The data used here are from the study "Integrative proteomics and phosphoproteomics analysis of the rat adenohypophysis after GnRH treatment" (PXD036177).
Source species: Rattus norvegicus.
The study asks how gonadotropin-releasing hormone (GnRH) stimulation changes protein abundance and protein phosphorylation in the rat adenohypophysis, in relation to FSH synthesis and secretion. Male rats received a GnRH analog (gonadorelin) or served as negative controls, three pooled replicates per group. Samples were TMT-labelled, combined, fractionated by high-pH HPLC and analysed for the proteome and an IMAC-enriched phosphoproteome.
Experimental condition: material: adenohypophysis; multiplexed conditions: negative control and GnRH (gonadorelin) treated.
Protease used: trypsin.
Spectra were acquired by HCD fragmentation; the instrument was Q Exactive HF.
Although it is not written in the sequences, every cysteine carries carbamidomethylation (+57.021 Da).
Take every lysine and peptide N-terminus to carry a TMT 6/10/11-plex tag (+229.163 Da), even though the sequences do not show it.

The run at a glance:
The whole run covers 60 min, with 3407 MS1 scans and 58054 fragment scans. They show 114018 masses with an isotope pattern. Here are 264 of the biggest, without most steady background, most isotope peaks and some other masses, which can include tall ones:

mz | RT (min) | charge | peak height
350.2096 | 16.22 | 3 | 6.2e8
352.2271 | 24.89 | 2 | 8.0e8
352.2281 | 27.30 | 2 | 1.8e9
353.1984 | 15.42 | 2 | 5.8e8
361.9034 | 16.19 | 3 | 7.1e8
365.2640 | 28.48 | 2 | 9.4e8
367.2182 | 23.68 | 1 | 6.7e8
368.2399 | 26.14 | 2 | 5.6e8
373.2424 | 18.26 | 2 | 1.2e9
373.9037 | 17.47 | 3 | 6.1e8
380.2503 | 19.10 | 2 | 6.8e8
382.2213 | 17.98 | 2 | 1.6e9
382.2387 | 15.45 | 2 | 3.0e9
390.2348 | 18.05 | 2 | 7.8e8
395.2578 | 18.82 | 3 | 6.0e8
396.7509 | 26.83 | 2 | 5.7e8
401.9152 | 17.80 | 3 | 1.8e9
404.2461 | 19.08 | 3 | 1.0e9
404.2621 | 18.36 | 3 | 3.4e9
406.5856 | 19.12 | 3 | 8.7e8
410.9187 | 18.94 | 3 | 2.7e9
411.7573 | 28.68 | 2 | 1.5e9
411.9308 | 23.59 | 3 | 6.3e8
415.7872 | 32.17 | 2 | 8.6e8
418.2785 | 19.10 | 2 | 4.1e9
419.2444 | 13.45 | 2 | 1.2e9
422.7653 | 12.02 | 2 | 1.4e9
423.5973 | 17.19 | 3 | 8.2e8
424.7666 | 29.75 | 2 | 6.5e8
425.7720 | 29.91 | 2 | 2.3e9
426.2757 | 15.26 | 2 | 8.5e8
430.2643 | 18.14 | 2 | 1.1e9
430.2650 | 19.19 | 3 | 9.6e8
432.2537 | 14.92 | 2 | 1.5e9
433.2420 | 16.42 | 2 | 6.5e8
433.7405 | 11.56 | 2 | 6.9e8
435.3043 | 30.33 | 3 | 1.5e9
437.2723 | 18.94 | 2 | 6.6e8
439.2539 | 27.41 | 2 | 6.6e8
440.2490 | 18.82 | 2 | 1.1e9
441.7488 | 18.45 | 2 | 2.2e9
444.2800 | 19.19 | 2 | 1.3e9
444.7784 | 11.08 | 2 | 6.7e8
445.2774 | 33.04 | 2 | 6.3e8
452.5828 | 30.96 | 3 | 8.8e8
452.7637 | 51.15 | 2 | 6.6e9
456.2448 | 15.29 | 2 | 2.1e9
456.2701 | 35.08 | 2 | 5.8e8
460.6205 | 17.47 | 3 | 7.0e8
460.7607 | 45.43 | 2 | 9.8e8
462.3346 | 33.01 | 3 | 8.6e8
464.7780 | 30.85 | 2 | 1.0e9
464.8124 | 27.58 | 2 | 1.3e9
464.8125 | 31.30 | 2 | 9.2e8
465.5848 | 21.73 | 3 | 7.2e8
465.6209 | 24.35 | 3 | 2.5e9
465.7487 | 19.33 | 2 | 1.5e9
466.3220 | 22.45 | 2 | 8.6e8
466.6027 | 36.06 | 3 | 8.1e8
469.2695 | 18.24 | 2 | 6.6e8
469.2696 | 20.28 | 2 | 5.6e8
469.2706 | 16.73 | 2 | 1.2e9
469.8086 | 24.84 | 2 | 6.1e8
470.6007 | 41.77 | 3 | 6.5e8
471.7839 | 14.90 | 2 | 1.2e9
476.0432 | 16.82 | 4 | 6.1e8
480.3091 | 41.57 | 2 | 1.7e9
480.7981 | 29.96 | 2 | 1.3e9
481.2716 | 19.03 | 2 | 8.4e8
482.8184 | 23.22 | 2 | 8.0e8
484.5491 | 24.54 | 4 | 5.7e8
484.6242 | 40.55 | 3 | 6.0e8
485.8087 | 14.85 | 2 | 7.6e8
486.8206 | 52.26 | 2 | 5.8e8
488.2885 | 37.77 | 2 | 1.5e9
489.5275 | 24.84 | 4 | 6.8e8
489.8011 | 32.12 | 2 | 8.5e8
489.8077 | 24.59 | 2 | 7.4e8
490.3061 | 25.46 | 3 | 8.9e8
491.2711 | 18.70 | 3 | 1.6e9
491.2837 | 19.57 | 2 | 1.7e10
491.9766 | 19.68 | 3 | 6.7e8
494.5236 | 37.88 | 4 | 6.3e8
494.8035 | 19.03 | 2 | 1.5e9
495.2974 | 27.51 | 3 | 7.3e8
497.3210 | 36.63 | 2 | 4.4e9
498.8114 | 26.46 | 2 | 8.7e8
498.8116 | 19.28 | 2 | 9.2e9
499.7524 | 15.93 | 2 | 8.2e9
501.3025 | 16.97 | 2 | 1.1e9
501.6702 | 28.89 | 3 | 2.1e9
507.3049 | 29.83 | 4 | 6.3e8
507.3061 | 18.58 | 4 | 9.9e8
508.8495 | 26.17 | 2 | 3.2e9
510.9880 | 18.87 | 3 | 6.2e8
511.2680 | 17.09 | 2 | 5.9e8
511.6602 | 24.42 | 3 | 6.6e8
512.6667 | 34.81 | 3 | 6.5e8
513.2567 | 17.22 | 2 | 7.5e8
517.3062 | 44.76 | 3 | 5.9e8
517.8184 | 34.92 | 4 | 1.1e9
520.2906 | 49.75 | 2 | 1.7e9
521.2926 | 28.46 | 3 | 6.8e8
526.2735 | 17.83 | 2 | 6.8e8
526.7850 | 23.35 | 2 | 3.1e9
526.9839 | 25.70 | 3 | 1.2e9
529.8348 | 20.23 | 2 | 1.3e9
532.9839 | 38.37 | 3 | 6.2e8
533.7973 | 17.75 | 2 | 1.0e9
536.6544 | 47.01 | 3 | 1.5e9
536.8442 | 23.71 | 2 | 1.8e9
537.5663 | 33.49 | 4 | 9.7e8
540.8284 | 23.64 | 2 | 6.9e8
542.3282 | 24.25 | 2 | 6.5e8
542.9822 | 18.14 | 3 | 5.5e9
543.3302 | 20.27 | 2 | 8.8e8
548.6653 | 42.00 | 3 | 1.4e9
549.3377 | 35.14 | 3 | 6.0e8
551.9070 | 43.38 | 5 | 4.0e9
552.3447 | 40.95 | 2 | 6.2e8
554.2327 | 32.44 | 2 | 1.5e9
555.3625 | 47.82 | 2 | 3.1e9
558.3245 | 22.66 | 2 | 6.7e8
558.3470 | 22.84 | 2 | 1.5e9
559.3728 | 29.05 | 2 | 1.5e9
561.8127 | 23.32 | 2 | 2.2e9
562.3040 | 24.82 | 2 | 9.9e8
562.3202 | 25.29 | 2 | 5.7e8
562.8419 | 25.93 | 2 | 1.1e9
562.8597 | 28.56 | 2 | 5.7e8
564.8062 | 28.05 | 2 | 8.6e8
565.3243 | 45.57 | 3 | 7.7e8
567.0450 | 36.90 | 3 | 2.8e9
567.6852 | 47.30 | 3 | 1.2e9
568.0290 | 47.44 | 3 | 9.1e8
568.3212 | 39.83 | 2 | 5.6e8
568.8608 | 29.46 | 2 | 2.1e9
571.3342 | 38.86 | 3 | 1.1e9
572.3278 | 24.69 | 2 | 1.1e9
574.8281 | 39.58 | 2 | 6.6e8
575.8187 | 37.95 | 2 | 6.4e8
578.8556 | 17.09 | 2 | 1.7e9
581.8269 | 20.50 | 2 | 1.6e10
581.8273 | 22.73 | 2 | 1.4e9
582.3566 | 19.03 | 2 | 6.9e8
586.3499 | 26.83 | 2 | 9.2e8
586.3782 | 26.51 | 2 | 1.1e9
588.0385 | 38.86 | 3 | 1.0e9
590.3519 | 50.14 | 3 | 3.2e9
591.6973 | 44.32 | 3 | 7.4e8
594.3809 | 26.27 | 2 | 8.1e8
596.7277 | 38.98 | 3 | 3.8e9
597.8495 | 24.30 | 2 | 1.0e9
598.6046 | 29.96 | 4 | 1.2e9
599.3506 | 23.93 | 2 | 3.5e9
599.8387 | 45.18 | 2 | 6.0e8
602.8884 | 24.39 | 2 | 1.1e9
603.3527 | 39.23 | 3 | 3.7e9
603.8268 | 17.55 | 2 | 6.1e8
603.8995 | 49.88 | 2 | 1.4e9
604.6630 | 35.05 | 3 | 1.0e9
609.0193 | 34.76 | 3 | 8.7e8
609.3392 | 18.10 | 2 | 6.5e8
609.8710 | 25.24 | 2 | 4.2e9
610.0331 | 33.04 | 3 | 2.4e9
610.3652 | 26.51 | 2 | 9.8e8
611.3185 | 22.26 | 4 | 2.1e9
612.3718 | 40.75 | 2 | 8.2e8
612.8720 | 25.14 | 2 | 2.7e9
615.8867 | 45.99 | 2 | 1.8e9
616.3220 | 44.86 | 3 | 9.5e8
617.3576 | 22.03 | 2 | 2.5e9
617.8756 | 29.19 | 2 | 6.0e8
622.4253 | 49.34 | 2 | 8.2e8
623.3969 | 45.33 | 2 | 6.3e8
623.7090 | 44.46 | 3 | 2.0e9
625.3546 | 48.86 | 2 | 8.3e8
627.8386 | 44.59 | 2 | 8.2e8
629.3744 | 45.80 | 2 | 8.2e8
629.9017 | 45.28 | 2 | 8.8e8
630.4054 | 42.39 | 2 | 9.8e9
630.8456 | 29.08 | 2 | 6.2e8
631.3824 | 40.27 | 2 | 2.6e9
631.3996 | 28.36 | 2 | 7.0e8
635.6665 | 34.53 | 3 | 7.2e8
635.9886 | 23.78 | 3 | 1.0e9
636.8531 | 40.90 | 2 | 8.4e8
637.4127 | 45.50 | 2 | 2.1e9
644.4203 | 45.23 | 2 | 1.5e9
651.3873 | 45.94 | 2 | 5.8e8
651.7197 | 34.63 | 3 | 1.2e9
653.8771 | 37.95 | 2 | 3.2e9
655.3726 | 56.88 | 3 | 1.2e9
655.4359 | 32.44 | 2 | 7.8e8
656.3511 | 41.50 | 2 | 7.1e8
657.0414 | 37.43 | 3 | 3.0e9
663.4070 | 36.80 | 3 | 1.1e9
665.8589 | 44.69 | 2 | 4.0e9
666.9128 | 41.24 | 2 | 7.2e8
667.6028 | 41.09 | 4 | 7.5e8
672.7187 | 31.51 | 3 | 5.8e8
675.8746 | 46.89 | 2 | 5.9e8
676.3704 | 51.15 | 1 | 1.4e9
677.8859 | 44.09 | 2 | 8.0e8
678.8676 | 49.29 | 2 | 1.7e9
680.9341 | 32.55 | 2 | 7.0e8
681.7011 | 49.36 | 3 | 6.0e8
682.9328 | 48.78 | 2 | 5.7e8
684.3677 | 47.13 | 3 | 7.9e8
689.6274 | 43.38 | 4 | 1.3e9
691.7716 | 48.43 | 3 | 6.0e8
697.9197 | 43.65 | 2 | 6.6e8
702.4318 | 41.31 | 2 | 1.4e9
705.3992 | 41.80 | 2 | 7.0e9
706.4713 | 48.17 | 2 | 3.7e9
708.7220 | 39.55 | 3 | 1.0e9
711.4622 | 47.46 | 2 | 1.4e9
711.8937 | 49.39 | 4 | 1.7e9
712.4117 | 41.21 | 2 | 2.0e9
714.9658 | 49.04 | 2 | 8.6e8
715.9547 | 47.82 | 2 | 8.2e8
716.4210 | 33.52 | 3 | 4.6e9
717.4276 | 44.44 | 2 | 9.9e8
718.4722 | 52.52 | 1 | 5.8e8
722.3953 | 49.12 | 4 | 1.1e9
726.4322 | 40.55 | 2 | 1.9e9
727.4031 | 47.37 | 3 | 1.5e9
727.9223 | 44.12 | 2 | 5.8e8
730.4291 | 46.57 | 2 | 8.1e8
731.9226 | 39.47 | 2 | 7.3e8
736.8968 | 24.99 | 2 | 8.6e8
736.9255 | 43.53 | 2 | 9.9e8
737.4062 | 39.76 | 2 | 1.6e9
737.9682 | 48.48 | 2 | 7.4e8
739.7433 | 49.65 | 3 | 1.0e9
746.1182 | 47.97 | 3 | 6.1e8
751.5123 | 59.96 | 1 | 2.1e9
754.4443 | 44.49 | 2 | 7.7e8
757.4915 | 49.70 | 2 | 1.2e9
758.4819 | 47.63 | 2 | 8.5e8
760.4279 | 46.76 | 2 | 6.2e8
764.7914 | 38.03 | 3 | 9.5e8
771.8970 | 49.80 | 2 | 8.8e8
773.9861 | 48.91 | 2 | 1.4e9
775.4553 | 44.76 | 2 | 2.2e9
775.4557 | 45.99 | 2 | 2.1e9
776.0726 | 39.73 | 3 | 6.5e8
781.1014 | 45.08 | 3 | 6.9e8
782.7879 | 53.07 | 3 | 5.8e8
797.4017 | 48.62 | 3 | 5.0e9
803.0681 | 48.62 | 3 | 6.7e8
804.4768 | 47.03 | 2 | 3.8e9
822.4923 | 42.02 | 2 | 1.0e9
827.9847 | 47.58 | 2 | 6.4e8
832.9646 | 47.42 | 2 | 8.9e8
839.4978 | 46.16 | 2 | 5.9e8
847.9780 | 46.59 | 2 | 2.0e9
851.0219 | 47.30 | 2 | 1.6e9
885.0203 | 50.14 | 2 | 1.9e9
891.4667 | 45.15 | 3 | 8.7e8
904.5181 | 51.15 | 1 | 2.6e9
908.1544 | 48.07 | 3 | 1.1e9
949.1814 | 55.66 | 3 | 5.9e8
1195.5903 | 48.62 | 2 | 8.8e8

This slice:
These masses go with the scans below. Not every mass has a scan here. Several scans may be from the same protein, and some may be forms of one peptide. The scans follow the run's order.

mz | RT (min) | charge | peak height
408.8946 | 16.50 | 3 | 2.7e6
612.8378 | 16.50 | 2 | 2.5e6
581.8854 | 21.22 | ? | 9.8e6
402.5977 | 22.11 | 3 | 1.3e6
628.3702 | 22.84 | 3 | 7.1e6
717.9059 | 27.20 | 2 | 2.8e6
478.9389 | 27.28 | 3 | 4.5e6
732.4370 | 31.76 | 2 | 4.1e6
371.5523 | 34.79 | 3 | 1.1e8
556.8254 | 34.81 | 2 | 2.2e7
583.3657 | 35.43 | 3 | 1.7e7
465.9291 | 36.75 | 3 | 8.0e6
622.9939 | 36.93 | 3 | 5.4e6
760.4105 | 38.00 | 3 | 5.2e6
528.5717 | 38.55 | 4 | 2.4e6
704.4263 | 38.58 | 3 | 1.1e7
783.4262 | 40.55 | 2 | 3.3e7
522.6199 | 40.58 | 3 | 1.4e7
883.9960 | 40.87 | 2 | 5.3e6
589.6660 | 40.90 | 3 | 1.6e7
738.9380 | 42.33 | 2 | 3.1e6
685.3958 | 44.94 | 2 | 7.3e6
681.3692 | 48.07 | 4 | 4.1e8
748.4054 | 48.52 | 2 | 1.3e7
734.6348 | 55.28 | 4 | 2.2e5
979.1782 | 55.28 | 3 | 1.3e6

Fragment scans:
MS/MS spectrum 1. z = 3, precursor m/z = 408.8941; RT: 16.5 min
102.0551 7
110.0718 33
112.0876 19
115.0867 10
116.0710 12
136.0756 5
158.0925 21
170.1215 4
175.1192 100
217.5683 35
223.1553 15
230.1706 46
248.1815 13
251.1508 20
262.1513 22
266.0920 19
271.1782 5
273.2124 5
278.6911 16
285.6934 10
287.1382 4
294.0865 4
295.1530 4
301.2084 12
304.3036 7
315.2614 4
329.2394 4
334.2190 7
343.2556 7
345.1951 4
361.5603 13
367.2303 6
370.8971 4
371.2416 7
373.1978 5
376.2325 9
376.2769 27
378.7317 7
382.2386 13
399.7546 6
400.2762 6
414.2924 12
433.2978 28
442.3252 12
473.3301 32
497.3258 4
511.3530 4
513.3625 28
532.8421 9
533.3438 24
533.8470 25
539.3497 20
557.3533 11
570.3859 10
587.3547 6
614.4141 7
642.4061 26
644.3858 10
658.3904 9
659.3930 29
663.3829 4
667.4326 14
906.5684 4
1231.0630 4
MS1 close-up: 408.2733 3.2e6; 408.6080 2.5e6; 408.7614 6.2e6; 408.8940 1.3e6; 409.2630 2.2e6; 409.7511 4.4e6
Candidate sequences:
#1 ALVGDFMSR, 98%
From: General transcription factor 3C polypeptide 1 (Gtf3c1, Q63505)
Peaks accounted for: 112.0876 R-17 immonium, 158.0925 y1-17, 175.1192 y1, 230.1706 whole tag, 262.1513 y2, 273.2124 a1, 301.2084 b1, 414.2924 b2, 513.3625 b3, 570.3859 b4

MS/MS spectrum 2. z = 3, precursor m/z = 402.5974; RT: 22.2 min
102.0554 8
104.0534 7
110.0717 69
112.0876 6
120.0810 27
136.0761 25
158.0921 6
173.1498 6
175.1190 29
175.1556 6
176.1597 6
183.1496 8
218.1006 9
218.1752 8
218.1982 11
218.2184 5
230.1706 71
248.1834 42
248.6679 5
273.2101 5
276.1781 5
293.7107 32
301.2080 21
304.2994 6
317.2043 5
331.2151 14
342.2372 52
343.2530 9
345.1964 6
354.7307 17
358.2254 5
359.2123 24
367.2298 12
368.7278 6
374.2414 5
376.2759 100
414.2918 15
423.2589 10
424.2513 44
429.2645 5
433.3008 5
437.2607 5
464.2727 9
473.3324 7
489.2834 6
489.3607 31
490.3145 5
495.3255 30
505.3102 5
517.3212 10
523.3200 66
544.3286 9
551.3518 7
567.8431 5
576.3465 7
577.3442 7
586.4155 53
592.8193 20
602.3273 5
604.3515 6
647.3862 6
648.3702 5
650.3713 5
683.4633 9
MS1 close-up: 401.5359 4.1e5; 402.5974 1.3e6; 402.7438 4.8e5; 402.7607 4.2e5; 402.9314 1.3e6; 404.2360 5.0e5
Candidate sequences:
#1 HGVPPLK, 99%
From: Golgi-associated plant pathogenesis-related protein 1 (Glipr2, A0A8I5ZKH6)
Peaks accounted for: 110.0717 H immonium, 230.1706 whole tag, 293.7107 y3^2, 342.2372 y4^2, 359.2123 b5^2, 367.2298 b1, 376.2759 y1, 424.2513 b2, 489.3607 y2, 495.3255 a3, 505.3102 b3-18, 523.3200 b3, 586.4155 y3, 683.4633 y4

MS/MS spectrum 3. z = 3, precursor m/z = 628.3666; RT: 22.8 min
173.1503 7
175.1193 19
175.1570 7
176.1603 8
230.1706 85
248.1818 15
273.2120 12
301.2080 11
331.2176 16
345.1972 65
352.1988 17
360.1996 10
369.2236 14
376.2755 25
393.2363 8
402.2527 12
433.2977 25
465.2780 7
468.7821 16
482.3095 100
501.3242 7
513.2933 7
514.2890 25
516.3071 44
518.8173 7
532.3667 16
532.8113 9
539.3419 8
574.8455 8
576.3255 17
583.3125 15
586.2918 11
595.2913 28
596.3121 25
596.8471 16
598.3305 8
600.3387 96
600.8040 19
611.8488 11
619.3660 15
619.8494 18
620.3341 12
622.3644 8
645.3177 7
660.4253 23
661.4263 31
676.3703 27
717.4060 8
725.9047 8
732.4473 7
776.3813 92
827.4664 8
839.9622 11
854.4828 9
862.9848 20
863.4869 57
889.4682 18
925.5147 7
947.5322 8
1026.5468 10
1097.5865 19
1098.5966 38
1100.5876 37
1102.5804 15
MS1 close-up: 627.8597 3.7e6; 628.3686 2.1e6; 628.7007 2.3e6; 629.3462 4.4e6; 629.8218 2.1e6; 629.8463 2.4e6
Candidate sequences:
#1 GKYEGASAEVGK, 90%
From: Uveal autoantigen with coiled-coil domains and ankyrin repeats (Uaca, A6J551)
Peaks accounted for: 230.1706 whole tag, 376.2755 y1, 433.2977 y2, 468.7821 b4^2, 532.3667 y3, 532.8113 b6^2, 576.3255 b7^2, 611.8488 b8^2, 620.3341 y10^2, 622.3644 precursor-18^3, 676.3703 b9^2, 725.9047 b10^2, 732.4473 y5, 947.5322 y8
Likely interfering peptide: TAVCDIPPR (2+, m/z 629.35): 175.1193 y1, 369.2236 y3, 402.2527 b2, 482.3095 y4, 501.3242 b3, 776.3813 b5, 889.4682 b6

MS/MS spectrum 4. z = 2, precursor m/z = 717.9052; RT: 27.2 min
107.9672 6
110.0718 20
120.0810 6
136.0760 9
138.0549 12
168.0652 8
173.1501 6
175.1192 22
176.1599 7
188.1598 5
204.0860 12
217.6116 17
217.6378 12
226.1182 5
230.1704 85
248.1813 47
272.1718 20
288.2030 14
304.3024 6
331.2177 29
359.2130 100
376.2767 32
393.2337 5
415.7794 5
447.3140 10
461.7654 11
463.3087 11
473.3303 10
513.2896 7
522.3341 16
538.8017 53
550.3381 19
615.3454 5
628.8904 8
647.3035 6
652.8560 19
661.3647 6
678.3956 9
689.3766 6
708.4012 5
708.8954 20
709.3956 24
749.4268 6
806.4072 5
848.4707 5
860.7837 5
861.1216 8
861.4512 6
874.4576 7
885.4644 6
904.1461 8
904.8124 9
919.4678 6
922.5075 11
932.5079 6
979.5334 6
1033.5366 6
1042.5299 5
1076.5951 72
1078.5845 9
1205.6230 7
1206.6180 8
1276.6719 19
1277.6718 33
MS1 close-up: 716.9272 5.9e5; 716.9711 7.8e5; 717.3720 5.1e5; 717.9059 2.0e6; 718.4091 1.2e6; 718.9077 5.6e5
Candidate sequences:
#1 EPGPFQSSK, 99%
From: Vacuolar protein-sorting-associated protein 36 (Vps36, P0C0A2)
Peaks accounted for: 120.0810 F immonium, 230.1704 whole tag, 331.2177 a1, 359.2130 b1, 376.2767 y1, 461.7654 y6^2, 463.3087 y2, 513.2896 b3, 538.8017 y8^2, 550.3381 y3, 661.3647 y4-17, 678.3956 y4, 708.8954 precursor-18^2, 709.3956 precursor-17^2, 885.4644 b6, 922.5075 y6, 979.5334 y7, 1076.5951 y8

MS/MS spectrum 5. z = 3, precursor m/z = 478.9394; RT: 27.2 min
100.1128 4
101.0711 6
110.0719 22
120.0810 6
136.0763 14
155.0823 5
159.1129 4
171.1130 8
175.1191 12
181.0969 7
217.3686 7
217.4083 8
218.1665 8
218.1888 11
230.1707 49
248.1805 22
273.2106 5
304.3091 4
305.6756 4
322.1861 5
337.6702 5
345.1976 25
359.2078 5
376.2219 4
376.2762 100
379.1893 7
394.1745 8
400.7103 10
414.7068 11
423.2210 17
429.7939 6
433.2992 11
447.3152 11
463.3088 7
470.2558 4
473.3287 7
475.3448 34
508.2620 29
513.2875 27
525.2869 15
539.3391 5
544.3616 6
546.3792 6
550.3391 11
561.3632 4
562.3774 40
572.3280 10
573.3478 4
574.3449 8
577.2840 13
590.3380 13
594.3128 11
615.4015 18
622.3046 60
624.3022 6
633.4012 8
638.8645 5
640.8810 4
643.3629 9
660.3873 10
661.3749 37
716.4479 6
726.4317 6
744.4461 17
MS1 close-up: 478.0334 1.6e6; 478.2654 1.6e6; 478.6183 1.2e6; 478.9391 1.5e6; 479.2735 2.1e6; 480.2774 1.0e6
Same neutral mass as scan 4, at another charge and at about the same time. Recurring here: that scan's b3, y1, y2 and y3.
Candidate sequences:
#1 EPGPFQSSK, 99%
From: Vacuolar protein-sorting-associated protein 36 (Vps36, P0C0A2)
Peaks accounted for: 101.0711 Q immonium, 120.0810 F immonium, 230.1707 whole tag, 376.2762 y1, 463.3088 y2, 513.2875 b3, 550.3391 y3, 660.3873 y4-18, 661.3749 y4-17

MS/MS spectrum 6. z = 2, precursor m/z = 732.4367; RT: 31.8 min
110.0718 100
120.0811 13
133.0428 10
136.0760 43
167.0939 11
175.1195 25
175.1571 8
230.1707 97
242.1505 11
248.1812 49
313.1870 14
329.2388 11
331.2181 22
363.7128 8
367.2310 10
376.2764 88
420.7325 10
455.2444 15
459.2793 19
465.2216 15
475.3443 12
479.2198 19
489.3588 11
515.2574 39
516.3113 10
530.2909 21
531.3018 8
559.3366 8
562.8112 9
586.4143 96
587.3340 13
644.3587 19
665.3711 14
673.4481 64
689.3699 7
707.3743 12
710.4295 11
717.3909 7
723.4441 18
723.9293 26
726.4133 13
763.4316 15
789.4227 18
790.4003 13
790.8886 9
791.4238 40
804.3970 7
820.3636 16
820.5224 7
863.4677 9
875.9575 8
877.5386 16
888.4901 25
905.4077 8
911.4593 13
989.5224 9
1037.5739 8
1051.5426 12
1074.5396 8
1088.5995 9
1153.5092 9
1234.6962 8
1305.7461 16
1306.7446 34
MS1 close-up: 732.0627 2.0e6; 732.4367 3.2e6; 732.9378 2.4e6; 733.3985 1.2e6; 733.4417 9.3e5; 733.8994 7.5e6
Candidate sequences:
#1 TQQGFPTVK, 99%
From: Nuclear factor of activated T-cells 5 (Nfat5, D3ZGB1)
Peaks accounted for: 120.0811 F immonium, 230.1707 whole tag, 331.2181 b1, 376.2764 y1, 459.2793 b2, 475.3443 y2, 559.3366 a3, 587.3340 b3, 644.3587 b4, 673.4481 y4, 723.9293 precursor-17^2, 763.4316 a5, 791.4238 b5, 820.5224 y5, 877.5386 y6, 888.4901 b6, 989.5224 b7, 1088.5995 b8

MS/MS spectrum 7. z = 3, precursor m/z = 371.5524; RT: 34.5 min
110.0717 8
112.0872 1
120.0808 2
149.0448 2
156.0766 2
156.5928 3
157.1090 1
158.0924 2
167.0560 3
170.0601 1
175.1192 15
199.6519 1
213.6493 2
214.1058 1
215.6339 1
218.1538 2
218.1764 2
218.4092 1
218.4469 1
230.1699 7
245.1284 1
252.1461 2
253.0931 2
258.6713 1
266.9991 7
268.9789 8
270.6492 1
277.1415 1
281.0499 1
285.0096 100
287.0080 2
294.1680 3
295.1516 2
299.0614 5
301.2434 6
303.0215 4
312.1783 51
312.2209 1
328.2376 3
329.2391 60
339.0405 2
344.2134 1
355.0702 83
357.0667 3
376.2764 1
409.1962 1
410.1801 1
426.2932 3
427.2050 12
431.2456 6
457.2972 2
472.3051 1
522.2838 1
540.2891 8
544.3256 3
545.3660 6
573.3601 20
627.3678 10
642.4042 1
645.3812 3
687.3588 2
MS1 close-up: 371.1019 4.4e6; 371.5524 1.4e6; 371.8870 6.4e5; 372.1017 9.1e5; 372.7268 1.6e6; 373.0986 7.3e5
Candidate sequences:
#1 VPFLDHR, 99%
From: Asparagine synthetase [glutamine-hydrolyzing] (Asns, P49088)
Peaks accounted for: 110.0717 H immonium, 112.0872 R-17 immonium, 120.0808 F immonium, 156.5928 y2^2, 157.1090 y1-18, 158.0924 y1-17, 175.1192 y1, 214.1058 y3^2, 230.1699 whole tag, 245.1284 int. PF, 253.0931 int. DH, 270.6492 y4^2, 294.1680 y2-18, 295.1516 y2-17, 301.2434 a1, 312.1783 y2, 329.2391 b1, 409.1962 y3-18, 410.1801 y3-17, 426.2932 b2, 427.2050 y3, 522.2838 y4-18, 540.2891 y4, 545.3660 a3, 573.3601 b3, 687.3588 y5

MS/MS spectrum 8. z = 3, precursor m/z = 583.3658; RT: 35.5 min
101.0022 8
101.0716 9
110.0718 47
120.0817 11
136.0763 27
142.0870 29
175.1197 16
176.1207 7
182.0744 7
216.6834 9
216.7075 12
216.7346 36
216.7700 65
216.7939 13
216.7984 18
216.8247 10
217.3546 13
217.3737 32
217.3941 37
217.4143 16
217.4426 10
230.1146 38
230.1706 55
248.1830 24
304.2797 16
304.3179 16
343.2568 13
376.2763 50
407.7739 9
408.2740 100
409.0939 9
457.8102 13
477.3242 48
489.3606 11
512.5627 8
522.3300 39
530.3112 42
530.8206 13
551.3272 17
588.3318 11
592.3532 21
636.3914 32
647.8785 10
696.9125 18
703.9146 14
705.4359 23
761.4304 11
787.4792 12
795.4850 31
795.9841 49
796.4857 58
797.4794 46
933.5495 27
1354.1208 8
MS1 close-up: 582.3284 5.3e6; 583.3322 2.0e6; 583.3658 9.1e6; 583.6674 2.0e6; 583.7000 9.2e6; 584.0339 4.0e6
Candidate sequences:
#1 LKDVEIDTK, 98%
From: General transcription factor 3C polypeptide 1 (Gtf3c1, Q63505)
Peaks accounted for: 230.1706 whole tag, 343.2568 b1, 376.2763 y1, 408.2740 b3^2, 457.8102 b4^2, 477.3242 y2, 522.3300 b5^2, 592.3532 y3, 636.3914 b7^2, 705.4359 y4, 933.5495 y6

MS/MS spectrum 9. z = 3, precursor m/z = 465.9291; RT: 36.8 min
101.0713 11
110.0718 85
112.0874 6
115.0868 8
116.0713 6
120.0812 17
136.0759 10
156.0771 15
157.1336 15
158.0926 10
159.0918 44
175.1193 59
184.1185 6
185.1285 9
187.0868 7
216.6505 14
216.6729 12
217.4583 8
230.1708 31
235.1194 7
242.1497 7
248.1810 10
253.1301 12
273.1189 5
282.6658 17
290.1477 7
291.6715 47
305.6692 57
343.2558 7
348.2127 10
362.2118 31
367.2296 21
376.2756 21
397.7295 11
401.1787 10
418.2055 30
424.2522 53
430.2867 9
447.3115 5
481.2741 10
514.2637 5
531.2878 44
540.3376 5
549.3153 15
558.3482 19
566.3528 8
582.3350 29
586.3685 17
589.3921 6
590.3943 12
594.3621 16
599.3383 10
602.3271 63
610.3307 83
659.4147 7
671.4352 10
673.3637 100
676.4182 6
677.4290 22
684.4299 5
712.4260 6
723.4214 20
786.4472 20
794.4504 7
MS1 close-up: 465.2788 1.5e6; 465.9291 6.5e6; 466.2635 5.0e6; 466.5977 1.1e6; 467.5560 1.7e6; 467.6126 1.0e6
Candidate sequences:
#1 HGWLAALQDR, 99%
From: Nurim (Nrm, Q6MG14)
Peaks accounted for: 101.0713 Q immonium, 110.0718 H immonium, 112.0874 R-17 immonium, 157.1336 int. LA-28, 158.0926 y1-17, 159.0918 W immonium, 175.1193 y1, 184.1185 b1^2, 185.1285 int. LA, 230.1708 whole tag, 242.1497 int. LQ, 273.1189 y2-17, 290.1477 y2, 305.6692 b3^2, 362.2118 b4^2, 367.2296 b1, 397.7295 b5^2, 401.1787 y3-17, 418.2055 y3, 424.2522 b2, 514.2637 y4-17, 531.2878 y4, 582.3350 a3, 602.3271 y5, 610.3307 b3, 673.3637 y6, 723.4214 b4, 786.4472 y7, 794.4504 b5

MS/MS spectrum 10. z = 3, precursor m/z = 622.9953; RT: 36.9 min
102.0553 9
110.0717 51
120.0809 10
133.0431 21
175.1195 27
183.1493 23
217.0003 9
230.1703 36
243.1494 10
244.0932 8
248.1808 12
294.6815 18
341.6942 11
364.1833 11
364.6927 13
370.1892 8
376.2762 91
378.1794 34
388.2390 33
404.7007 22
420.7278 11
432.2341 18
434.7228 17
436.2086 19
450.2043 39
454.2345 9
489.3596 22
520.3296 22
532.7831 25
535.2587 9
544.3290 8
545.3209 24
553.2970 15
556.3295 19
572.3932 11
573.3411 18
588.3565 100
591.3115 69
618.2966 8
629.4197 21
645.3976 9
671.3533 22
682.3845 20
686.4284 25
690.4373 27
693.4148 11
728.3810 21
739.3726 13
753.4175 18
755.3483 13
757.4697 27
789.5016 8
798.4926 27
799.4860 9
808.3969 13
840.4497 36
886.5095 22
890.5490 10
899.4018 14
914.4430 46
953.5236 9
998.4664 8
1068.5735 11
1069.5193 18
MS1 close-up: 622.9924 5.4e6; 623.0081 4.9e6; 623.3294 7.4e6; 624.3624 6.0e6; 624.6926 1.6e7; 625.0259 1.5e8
Candidate sequences:
#1 SAPADGADLSAHLWAR, 99%
From: 5'-nucleotidase domain-containing protein 2 (Nt5dc2, Q6Q0N3)
Peaks accounted for: 110.0717 H immonium, 175.1195 y1, 230.1703 whole tag, 244.0932 int. ADG, 341.6942 y5^2, 388.2390 b2, 420.7278 y7^2, 432.2341 y3, 545.3209 y4, 556.3295 b4, 671.3533 b5, 682.3845 y5, 728.3810 b6, 753.4175 y6, 840.4497 y7, 914.4430 b8, 953.5236 y8, 1068.5735 y9

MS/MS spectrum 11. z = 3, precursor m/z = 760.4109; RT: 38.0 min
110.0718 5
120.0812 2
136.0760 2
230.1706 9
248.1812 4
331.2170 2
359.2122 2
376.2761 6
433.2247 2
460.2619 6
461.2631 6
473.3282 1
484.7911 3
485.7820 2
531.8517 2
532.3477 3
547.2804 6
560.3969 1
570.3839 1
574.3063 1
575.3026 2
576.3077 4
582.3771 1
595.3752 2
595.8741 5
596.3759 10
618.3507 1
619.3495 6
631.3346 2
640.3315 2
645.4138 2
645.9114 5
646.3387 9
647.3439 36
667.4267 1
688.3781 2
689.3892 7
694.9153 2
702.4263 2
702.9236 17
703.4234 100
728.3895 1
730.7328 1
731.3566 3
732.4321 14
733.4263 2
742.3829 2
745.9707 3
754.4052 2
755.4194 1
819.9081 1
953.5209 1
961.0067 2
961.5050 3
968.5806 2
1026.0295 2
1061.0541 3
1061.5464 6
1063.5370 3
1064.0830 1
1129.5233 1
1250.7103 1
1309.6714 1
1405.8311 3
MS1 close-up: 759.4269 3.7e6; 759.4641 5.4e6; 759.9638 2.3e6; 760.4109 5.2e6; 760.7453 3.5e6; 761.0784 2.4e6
Candidate sequences:
#1 EISSPARPCSFEEALK, 90%
From: Nuclear factor of activated T-cells 5 (Nfat5, D3ZGB1)
Peaks accounted for: 120.0812 F immonium, 230.1706 whole tag, 331.2170 a1, 359.2122 b1, 376.2761 y1, 485.7820 b7^2, 560.3969 y3, 646.3387 y9-18^2, 754.4052 precursor-18^3, 953.5209 b7-17, 961.0067 y15^2, 961.5050 y15^2 iso1, 1309.6714 y9

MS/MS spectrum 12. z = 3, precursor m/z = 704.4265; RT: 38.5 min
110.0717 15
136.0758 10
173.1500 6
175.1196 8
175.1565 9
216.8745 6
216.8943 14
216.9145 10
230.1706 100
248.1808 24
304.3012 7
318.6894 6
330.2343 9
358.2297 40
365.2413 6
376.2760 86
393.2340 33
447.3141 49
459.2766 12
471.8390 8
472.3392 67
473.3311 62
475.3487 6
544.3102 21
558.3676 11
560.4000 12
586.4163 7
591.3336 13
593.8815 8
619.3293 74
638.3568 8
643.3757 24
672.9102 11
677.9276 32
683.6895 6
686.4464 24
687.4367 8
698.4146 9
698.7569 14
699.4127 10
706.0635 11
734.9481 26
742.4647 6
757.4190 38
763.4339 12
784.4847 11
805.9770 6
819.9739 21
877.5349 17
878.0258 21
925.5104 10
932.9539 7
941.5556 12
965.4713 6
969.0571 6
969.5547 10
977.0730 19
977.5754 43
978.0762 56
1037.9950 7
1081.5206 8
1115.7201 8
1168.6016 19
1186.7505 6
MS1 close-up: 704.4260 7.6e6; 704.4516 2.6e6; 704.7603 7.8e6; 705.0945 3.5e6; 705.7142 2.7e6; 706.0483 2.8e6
Candidate sequences:
#1 QWVNPAAGDKLPK, 99%
From: Haptoglobin (Hp, P06866)
Peaks accounted for: 230.1706 whole tag, 330.2343 a1, 358.2297 b1, 376.2760 y1, 472.3392 y4^2, 473.3311 y2, 544.3102 b2, 558.3676 y6^2, 586.4163 y3, 593.8815 y7^2, 643.3757 b3, 677.9276 y9^2, 698.4146 precursor-18^3, 698.7569 precursor-17^3, 734.9481 y10^2, 757.4190 b4, 763.4339 b10^2, 784.4847 y11^2, 819.9739 b11^2, 877.5349 y12^2, 925.5104 b6, 1115.7201 y6, 1168.6016 b9, 1186.7505 y7

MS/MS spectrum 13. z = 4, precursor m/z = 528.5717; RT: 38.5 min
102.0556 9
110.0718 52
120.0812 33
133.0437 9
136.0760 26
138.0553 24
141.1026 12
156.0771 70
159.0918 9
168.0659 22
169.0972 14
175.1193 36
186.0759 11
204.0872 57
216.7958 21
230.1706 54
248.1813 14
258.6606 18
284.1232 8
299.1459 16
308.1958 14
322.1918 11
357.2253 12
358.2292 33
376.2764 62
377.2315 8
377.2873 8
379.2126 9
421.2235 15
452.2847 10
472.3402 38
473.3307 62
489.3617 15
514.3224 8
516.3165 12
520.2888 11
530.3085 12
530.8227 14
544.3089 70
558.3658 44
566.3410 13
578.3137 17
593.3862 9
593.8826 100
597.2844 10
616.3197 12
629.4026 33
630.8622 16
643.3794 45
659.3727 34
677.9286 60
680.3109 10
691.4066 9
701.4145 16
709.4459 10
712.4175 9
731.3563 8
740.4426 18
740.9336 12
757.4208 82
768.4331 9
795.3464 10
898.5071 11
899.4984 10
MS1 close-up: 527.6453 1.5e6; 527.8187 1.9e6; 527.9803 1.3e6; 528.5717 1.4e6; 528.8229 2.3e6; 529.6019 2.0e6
The same neutral mass as scan 12, in a different charge state and at about the same time. Shared peaks include scan 12's b3, b4, y1, y2, y4^2, y6^2, y7^2 and y9^2.
Candidate sequences:
#1 QWVNPAAGDKLPK, 99%
From: Haptoglobin (Hp, P06866)
Peaks accounted for: 141.1026 int. PA-28, 159.0918 W immonium, 169.0972 int. PA, 230.1706 whole tag, 358.2292 b1, 376.2764 y1, 452.2847 y9^3, 472.3402 y4^2, 473.3307 y2, 516.3165 a2, 544.3089 b2, 558.3658 y6^2, 593.8826 y7^2, 629.4026 y8^2, 643.3794 b3, 677.9286 y9^2, 757.4208 b4

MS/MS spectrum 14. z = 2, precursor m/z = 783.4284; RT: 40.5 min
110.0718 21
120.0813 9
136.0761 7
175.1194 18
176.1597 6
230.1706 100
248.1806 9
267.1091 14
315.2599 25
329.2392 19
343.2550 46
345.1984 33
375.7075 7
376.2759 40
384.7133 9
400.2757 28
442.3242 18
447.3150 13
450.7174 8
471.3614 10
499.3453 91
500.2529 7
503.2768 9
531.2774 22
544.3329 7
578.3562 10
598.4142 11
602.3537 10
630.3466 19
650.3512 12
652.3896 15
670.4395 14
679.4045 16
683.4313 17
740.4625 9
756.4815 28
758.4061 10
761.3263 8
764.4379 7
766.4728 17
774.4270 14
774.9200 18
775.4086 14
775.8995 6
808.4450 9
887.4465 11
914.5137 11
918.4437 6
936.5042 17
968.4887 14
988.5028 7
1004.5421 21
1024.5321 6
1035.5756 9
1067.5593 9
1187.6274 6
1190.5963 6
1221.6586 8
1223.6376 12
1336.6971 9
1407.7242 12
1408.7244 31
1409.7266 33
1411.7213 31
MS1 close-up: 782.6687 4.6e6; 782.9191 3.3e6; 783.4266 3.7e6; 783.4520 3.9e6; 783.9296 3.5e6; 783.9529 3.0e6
Candidate sequences:
#1 DWVQETMAK, 99%
From: Haptoglobin (Hp, P06866)
Peaks accounted for: 230.1706 whole tag, 345.1984 b1, 376.2759 y1, 447.3150 y2, 531.2774 b2, 578.3562 y3, 602.3537 a3, 630.3466 b3, 679.4045 y4, 758.4061 b4, 774.4270 precursor-18^2, 774.9200 precursor-17^2, 808.4450 y5, 887.4465 b5, 936.5042 y6, 988.5028 b6, 1035.5756 y7, 1221.6586 y8
Likely interfering peptide: IGVVGGSDFEK (2+, m/z 783.45): 400.2757 b2, 499.3453 b3, 598.4142 b4, 652.3896 y3, 914.5137 b8, 968.4887 y7, 1067.5593 y8

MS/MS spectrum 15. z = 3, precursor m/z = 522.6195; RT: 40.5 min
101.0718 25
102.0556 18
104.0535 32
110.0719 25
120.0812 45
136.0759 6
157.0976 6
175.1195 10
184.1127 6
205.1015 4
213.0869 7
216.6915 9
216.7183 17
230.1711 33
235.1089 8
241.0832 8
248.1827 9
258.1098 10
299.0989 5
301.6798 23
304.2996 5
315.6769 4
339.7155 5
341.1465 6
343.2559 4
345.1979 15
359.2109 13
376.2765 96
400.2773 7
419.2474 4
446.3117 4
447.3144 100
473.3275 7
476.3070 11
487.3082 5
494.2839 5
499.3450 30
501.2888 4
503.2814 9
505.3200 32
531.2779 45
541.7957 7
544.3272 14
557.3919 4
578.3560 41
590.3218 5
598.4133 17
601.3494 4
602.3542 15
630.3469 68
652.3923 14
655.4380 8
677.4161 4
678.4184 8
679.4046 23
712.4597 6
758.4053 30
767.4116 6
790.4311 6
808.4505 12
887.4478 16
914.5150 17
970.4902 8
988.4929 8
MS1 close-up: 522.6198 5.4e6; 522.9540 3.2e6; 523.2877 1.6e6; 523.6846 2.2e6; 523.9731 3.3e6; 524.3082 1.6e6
Same neutral mass as scan 14, at another charge and at about the same time. Recurring here: that scan's b4, b5, b6, y1, y2, y3, y4 and y5.
Candidate sequences:
#1 DWVQETMAK, 99%
From: Haptoglobin (Hp, P06866)
Peaks accounted for: 101.0718 Q immonium, 102.0556 E immonium, 104.0535 M immonium, 230.1711 whole tag, 258.1098 int. QE, 345.1979 b1, 376.2765 y1, 447.3144 y2, 503.2814 a2, 531.2779 b2, 578.3560 y3, 602.3542 a3, 630.3469 b3, 679.4046 y4, 758.4053 b4, 790.4311 y5-18, 808.4505 y5, 887.4478 b5, 970.4902 b6-18, 988.4929 b6
Likely interfering peptide: IGVVGGSDFEK (3+, m/z 522.64): 400.2773 b2, 499.3450 b3, 505.3200 y2, 598.4133 b4, 652.3923 y3, 655.4380 b5, 712.4597 b6, 767.4116 y4, 914.5150 b8

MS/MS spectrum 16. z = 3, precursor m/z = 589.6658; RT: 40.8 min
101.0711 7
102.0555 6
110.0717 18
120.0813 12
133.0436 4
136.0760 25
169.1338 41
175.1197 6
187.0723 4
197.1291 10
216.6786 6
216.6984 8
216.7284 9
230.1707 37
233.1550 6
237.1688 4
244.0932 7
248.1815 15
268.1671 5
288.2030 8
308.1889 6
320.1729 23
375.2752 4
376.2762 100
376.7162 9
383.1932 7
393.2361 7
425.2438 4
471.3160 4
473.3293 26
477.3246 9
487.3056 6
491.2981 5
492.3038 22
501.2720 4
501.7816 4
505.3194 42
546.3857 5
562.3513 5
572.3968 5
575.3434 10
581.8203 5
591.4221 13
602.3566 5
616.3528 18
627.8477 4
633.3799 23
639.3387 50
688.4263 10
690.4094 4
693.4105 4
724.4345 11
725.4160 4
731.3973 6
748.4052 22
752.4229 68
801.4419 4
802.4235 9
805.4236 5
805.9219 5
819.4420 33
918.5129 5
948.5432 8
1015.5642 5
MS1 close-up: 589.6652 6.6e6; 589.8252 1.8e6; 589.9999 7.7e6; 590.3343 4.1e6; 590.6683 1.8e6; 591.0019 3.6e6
Candidate sequences:
#1 YVM(ox)LPVADQEK, 99%
From: Haptoglobin (Hp, P06866)
Peaks accounted for: 101.0711 Q immonium, 102.0555 E immonium, 136.0760 Y immonium, 169.1338 int. PV-28, 187.0723 int. AD, 197.1291 int. PV, 230.1707 whole tag, 244.0932 int. DQ, 268.1671 int. PVA, 308.1889 y3-18^2, 376.2762 y1, 383.1932 int. PVAD, 393.2361 b1, 487.3056 y2-18, 492.3038 b2, 505.3194 y2, 575.3434 b3-64, 616.3528 y3-17, 633.3799 y3, 639.3387 b3, 688.4263 b4-64, 748.4052 y4, 752.4229 b4, 802.4235 y5-17, 819.4420 y5, 918.5129 y6, 948.5432 b6, 1015.5642 y7

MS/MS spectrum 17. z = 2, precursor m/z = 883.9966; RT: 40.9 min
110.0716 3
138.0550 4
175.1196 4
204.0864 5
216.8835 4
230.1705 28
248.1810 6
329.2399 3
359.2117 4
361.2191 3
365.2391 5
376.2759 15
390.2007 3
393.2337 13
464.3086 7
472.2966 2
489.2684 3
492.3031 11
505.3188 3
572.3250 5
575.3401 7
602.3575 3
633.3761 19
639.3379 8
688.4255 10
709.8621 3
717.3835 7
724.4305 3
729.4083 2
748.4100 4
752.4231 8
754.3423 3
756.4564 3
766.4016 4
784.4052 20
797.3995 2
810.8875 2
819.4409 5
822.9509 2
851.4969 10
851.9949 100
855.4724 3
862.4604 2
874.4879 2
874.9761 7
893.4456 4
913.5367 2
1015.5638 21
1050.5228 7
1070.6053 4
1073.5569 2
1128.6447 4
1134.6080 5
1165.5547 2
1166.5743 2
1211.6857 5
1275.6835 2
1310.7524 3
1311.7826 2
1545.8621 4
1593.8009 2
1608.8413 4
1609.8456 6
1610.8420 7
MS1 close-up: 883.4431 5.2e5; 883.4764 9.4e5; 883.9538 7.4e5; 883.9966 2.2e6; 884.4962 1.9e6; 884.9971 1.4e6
Same neutral mass as scan 16, in a different charge state and at about the same time. Shared peaks include that scan's b3, b4, y1, y2, y3, y4, y5 and y7.
Candidate sequences:
#1 YVM(ox)LPVADQEK, 99%
From: Haptoglobin (Hp, P06866)
Peaks accounted for: 230.1705 whole tag, 365.2391 a1, 376.2759 y1, 393.2337 b1, 464.3086 a2, 492.3031 b2, 505.3188 y2, 575.3401 b3-64, 633.3761 y3, 639.3379 b3, 688.4255 b4-64, 724.4305 a4, 748.4100 y4, 752.4231 b4, 819.4409 y5, 851.9949 precursor-64^2, 1015.5638 y7, 1070.6053 b8-64, 1128.6447 y8, 1134.6080 b8, 1211.6857 y9-64, 1275.6835 y9, 1310.7524 y10-64

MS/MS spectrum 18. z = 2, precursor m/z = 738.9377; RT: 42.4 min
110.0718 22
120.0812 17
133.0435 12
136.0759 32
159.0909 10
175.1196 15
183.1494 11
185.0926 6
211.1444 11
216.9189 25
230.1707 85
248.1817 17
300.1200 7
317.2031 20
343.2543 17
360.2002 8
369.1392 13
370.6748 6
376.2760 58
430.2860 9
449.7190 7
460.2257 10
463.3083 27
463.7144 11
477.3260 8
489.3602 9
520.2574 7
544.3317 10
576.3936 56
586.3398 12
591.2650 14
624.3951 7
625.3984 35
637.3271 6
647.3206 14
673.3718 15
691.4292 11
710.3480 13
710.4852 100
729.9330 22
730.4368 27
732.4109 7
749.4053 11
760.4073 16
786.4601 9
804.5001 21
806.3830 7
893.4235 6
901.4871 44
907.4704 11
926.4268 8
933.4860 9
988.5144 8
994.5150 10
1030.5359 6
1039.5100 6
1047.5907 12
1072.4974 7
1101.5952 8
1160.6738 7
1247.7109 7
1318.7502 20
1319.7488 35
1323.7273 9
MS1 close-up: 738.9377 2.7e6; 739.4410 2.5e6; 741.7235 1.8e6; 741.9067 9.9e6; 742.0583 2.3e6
Candidate sequences:
#1 SLNELDSLK, 99%
From: Oxysterol-binding protein (Osbp2, D3ZHG4)
Peaks accounted for: 230.1707 whole tag, 317.2031 b1, 376.2760 y1, 430.2860 b2, 489.3602 y2, 544.3317 b3, 576.3936 y3, 673.3718 b4, 729.9330 precursor-18^2, 730.4368 precursor-18^2 iso1, 786.4601 b5, 804.5001 y5, 901.4871 b6, 988.5144 b7, 1047.5907 y7, 1101.5952 b8, 1160.6738 y8

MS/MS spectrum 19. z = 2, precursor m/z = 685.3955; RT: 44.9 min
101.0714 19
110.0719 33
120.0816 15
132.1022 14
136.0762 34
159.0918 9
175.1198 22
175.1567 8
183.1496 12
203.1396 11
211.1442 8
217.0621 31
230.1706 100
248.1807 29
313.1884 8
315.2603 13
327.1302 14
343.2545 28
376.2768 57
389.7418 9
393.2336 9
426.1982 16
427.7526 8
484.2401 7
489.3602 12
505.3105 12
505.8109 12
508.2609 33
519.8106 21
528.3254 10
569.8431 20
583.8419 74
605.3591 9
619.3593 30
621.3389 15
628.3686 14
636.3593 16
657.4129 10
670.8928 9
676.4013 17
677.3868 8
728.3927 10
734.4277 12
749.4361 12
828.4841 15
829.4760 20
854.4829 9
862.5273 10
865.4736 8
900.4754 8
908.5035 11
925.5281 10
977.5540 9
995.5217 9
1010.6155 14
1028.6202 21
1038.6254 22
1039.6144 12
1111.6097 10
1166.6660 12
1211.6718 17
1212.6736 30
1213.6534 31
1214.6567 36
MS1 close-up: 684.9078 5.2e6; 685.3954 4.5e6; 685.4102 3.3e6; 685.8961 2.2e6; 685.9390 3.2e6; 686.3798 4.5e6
Candidate sequences:
#1 YDILMEK, 99%
From: General transcription factor 3C polypeptide 1 (Gtf3c1, Q63505)
Peaks accounted for: 136.0762 Y immonium, 230.1706 whole tag, 376.2768 y1, 393.2336 b1, 508.2609 b2, 621.3389 b3, 636.3593 y3, 734.4277 b4, 749.4361 y4, 862.5273 y5, 865.4736 b5, 977.5540 y6

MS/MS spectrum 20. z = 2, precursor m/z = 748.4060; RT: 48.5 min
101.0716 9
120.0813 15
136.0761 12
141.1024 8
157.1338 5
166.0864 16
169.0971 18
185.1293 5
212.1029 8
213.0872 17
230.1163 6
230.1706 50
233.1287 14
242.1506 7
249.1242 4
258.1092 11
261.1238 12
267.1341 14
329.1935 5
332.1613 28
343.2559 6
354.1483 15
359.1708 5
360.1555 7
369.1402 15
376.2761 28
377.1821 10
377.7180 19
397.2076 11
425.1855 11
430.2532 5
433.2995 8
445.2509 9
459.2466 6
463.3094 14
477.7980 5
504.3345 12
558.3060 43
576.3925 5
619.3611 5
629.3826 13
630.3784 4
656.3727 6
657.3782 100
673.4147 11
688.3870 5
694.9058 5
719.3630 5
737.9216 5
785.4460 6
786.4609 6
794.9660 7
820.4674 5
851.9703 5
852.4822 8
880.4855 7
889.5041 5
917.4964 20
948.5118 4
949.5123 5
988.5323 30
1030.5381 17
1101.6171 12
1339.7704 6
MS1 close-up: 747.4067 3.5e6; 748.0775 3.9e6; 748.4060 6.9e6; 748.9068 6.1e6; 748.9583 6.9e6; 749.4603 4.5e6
Candidate sequences:
#1 EAQVPYALQTF, 99%
From: Asparagine synthetase [glutamine-hydrolyzing] (Asns, P49088)
Peaks accounted for: 101.0716 Q immonium, 120.0813 F immonium, 136.0761 Y immonium, 166.0864 y1, 230.1706 whole tag, 249.1242 y2-18, 267.1341 y2, 332.1613 int. PYA, 377.1821 y3-18, 430.2532 b2, 558.3060 b3, 629.3826 a4, 657.3782 b4, 889.5041 a6, 917.4964 b6, 988.5323 b7, 1101.6171 b8

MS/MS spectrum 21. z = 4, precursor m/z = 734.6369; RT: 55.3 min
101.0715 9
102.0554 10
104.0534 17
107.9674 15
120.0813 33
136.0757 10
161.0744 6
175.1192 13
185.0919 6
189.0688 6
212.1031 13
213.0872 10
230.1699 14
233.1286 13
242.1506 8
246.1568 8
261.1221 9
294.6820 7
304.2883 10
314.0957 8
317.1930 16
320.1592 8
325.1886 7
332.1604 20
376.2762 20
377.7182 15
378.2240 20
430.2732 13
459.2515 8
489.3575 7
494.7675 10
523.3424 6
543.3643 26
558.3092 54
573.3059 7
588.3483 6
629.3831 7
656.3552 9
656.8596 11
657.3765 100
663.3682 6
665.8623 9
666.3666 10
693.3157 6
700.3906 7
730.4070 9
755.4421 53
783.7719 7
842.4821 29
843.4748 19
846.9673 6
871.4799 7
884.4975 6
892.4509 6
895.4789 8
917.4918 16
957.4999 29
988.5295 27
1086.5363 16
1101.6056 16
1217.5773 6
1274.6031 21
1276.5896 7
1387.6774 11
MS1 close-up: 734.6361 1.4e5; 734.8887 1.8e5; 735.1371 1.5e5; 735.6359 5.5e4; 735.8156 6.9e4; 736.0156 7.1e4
Compared with scan 20, the neutral mass is about 1439.72 Da heavier. The peaks in common include scan 20's b3, b4, b6, b7 and b8.
Candidate sequences:
#1 EAQVPYALQTFAIGMEDSPDLLAAR, 99%
From: Asparagine synthetase [glutamine-hydrolyzing] (Asns, P49088)
Peaks accounted for: 101.0715 Q immonium, 102.0554 E immonium, 104.0534 M immonium, 120.0813 F immonium, 136.0757 Y immonium, 161.0744 int. GM-28, 175.1192 y1, 185.0919 int. SP, 189.0688 int. GM, 213.0872 int. PD, 230.1699 whole tag, 233.1286 int. PY-28, 242.1506 int. LQ, 246.1568 y2, 261.1221 int. PY, 317.1930 y3, 320.1592 int. TFA, 325.1886 int. QVP, 332.1604 int. PYA, 378.2240 y7^2, 430.2732 y4, 543.3643 y5, 558.3092 b3, 573.3059 int. PYALQ, 629.3831 a4, 657.3765 b4, 755.4421 y7, 842.4821 y8, 917.4918 b6, 957.4999 y9, 988.5295 b7, 1086.5363 y10, 1101.6056 b8, 1217.5773 y11, 1274.6031 y12, 1387.6774 y13

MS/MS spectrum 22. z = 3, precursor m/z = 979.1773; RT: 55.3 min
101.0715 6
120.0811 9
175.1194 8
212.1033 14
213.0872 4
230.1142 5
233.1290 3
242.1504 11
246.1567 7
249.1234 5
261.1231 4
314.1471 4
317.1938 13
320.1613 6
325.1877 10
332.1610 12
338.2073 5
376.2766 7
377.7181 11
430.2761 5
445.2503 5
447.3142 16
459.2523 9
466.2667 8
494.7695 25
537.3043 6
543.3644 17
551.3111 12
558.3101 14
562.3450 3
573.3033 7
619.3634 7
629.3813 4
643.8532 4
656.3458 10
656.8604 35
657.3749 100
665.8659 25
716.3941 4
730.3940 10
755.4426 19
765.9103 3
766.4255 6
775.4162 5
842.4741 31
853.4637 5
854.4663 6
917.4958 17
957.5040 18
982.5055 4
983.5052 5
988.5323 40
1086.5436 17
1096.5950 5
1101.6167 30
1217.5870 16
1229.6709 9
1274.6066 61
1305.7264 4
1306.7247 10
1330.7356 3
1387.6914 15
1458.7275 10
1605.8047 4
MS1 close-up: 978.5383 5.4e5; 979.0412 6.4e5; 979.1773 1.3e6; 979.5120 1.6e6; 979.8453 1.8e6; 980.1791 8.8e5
Same neutral mass as scan 21, in a different charge state and at about the same time. Shared peaks include scan 21's y5, y7, y8, y9, y10, y11, y12 and y13.
Candidate sequences:
#1 EAQVPYALQTFAIGMEDSPDLLAAR, 99%
From: Asparagine synthetase [glutamine-hydrolyzing] (Asns, P49088)
Peaks accounted for: 101.0715 Q immonium, 120.0811 F immonium, 175.1194 y1, 212.1033 int. QT-18, 213.0872 int. PD, 230.1142 int. QT, 233.1290 int. PY-28, 242.1504 int. LQ, 246.1567 y2, 249.1234 int. TF, 261.1231 int. PY, 317.1938 y3, 320.1613 int. TFA, 325.1877 int. QVP, 332.1610 int. PYA, 430.2761 y4, 543.3644 y5, 558.3101 b3, 573.3033 int. PYALQ, 629.3813 a4, 657.3749 b4, 755.4426 y7, 842.4741 y8, 917.4958 b6, 957.5040 y9, 988.5323 b7, 1086.5436 y10, 1101.6167 b8, 1217.5870 y11, 1229.6709 b9, 1274.6066 y12, 1387.6914 y13, 1458.7275 y14, 1605.8047 y15

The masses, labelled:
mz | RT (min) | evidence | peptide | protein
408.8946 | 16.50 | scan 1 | ALVGDFMSR | Gtf3c1
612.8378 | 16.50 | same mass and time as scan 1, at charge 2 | ALVGDFMSR | Gtf3c1
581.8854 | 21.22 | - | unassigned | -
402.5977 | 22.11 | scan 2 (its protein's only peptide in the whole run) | HGVPPLK | Glipr2 (rests on one peptide)
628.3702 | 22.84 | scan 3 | GKYEGASAEVGK | Uaca
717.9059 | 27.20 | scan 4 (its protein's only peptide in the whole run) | EPGPFQSSK | Vps36 (rests on one peptide)
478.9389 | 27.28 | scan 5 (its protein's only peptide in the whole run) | EPGPFQSSK | Vps36 (rests on one peptide)
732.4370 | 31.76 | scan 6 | TQQGFPTVK | Nfat5
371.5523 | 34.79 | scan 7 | VPFLDHR | Asns
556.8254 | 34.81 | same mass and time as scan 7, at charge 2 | VPFLDHR | Asns
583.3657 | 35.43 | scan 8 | LKDVEIDTK | Gtf3c1
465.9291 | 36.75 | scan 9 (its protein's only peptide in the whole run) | HGWLAALQDR | Nrm (rests on one peptide)
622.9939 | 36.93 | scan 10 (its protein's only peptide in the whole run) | SAPADGADLSAHLWAR | Nt5dc2 (rests on one peptide)
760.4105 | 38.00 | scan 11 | EISSPARPCSFEEALK | Nfat5
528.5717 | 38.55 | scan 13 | QWVNPAAGDKLPK | Hp
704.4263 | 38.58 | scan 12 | QWVNPAAGDKLPK | Hp
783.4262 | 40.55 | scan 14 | DWVQETMAK | Hp
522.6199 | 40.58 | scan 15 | DWVQETMAK | Hp
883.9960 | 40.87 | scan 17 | YVM(ox)LPVADQEK | Hp
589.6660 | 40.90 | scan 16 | YVM(ox)LPVADQEK | Hp
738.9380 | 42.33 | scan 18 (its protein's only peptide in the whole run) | SLNELDSLK | Osbp2 (rests on one peptide)
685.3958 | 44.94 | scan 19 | YDILMEK | Gtf3c1
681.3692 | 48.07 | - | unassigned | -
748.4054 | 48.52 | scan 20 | EAQVPYALQTF | Asns
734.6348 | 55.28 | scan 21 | EAQVPYALQTFAIGMEDSPDLLAAR | Asns
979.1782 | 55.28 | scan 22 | EAQVPYALQTFAIGMEDSPDLLAAR | Asns

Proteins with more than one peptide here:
- Scans 1, 8 and 19: 3 peptides of General transcription factor 3C polypeptide 1 (Gtf3c1, Q63505). These scans cover residues 255-261, 1338-1346 and 1815-1823 of its 2148 residues.
- Scans 6 and 11: 2 peptides of Nuclear factor of activated T-cells 5 (Nfat5, D3ZGB1). These scans cover residues 326-334 and 574-589 of its 1548 residues.
- Scans 7, 20, 21 and 22: 3 peptides of Asparagine synthetase [glutamine-hydrolyzing] (Asns, P49088). These scans cover residues 276-300 and 418-424 of its 561 residues.
- Scans 12, 13, 14, 15, 16 and 17: 3 peptides of Haptoglobin (Hp, P06866). These scans cover residues 73-85, 239-249 and 338-346 of its 347 residues.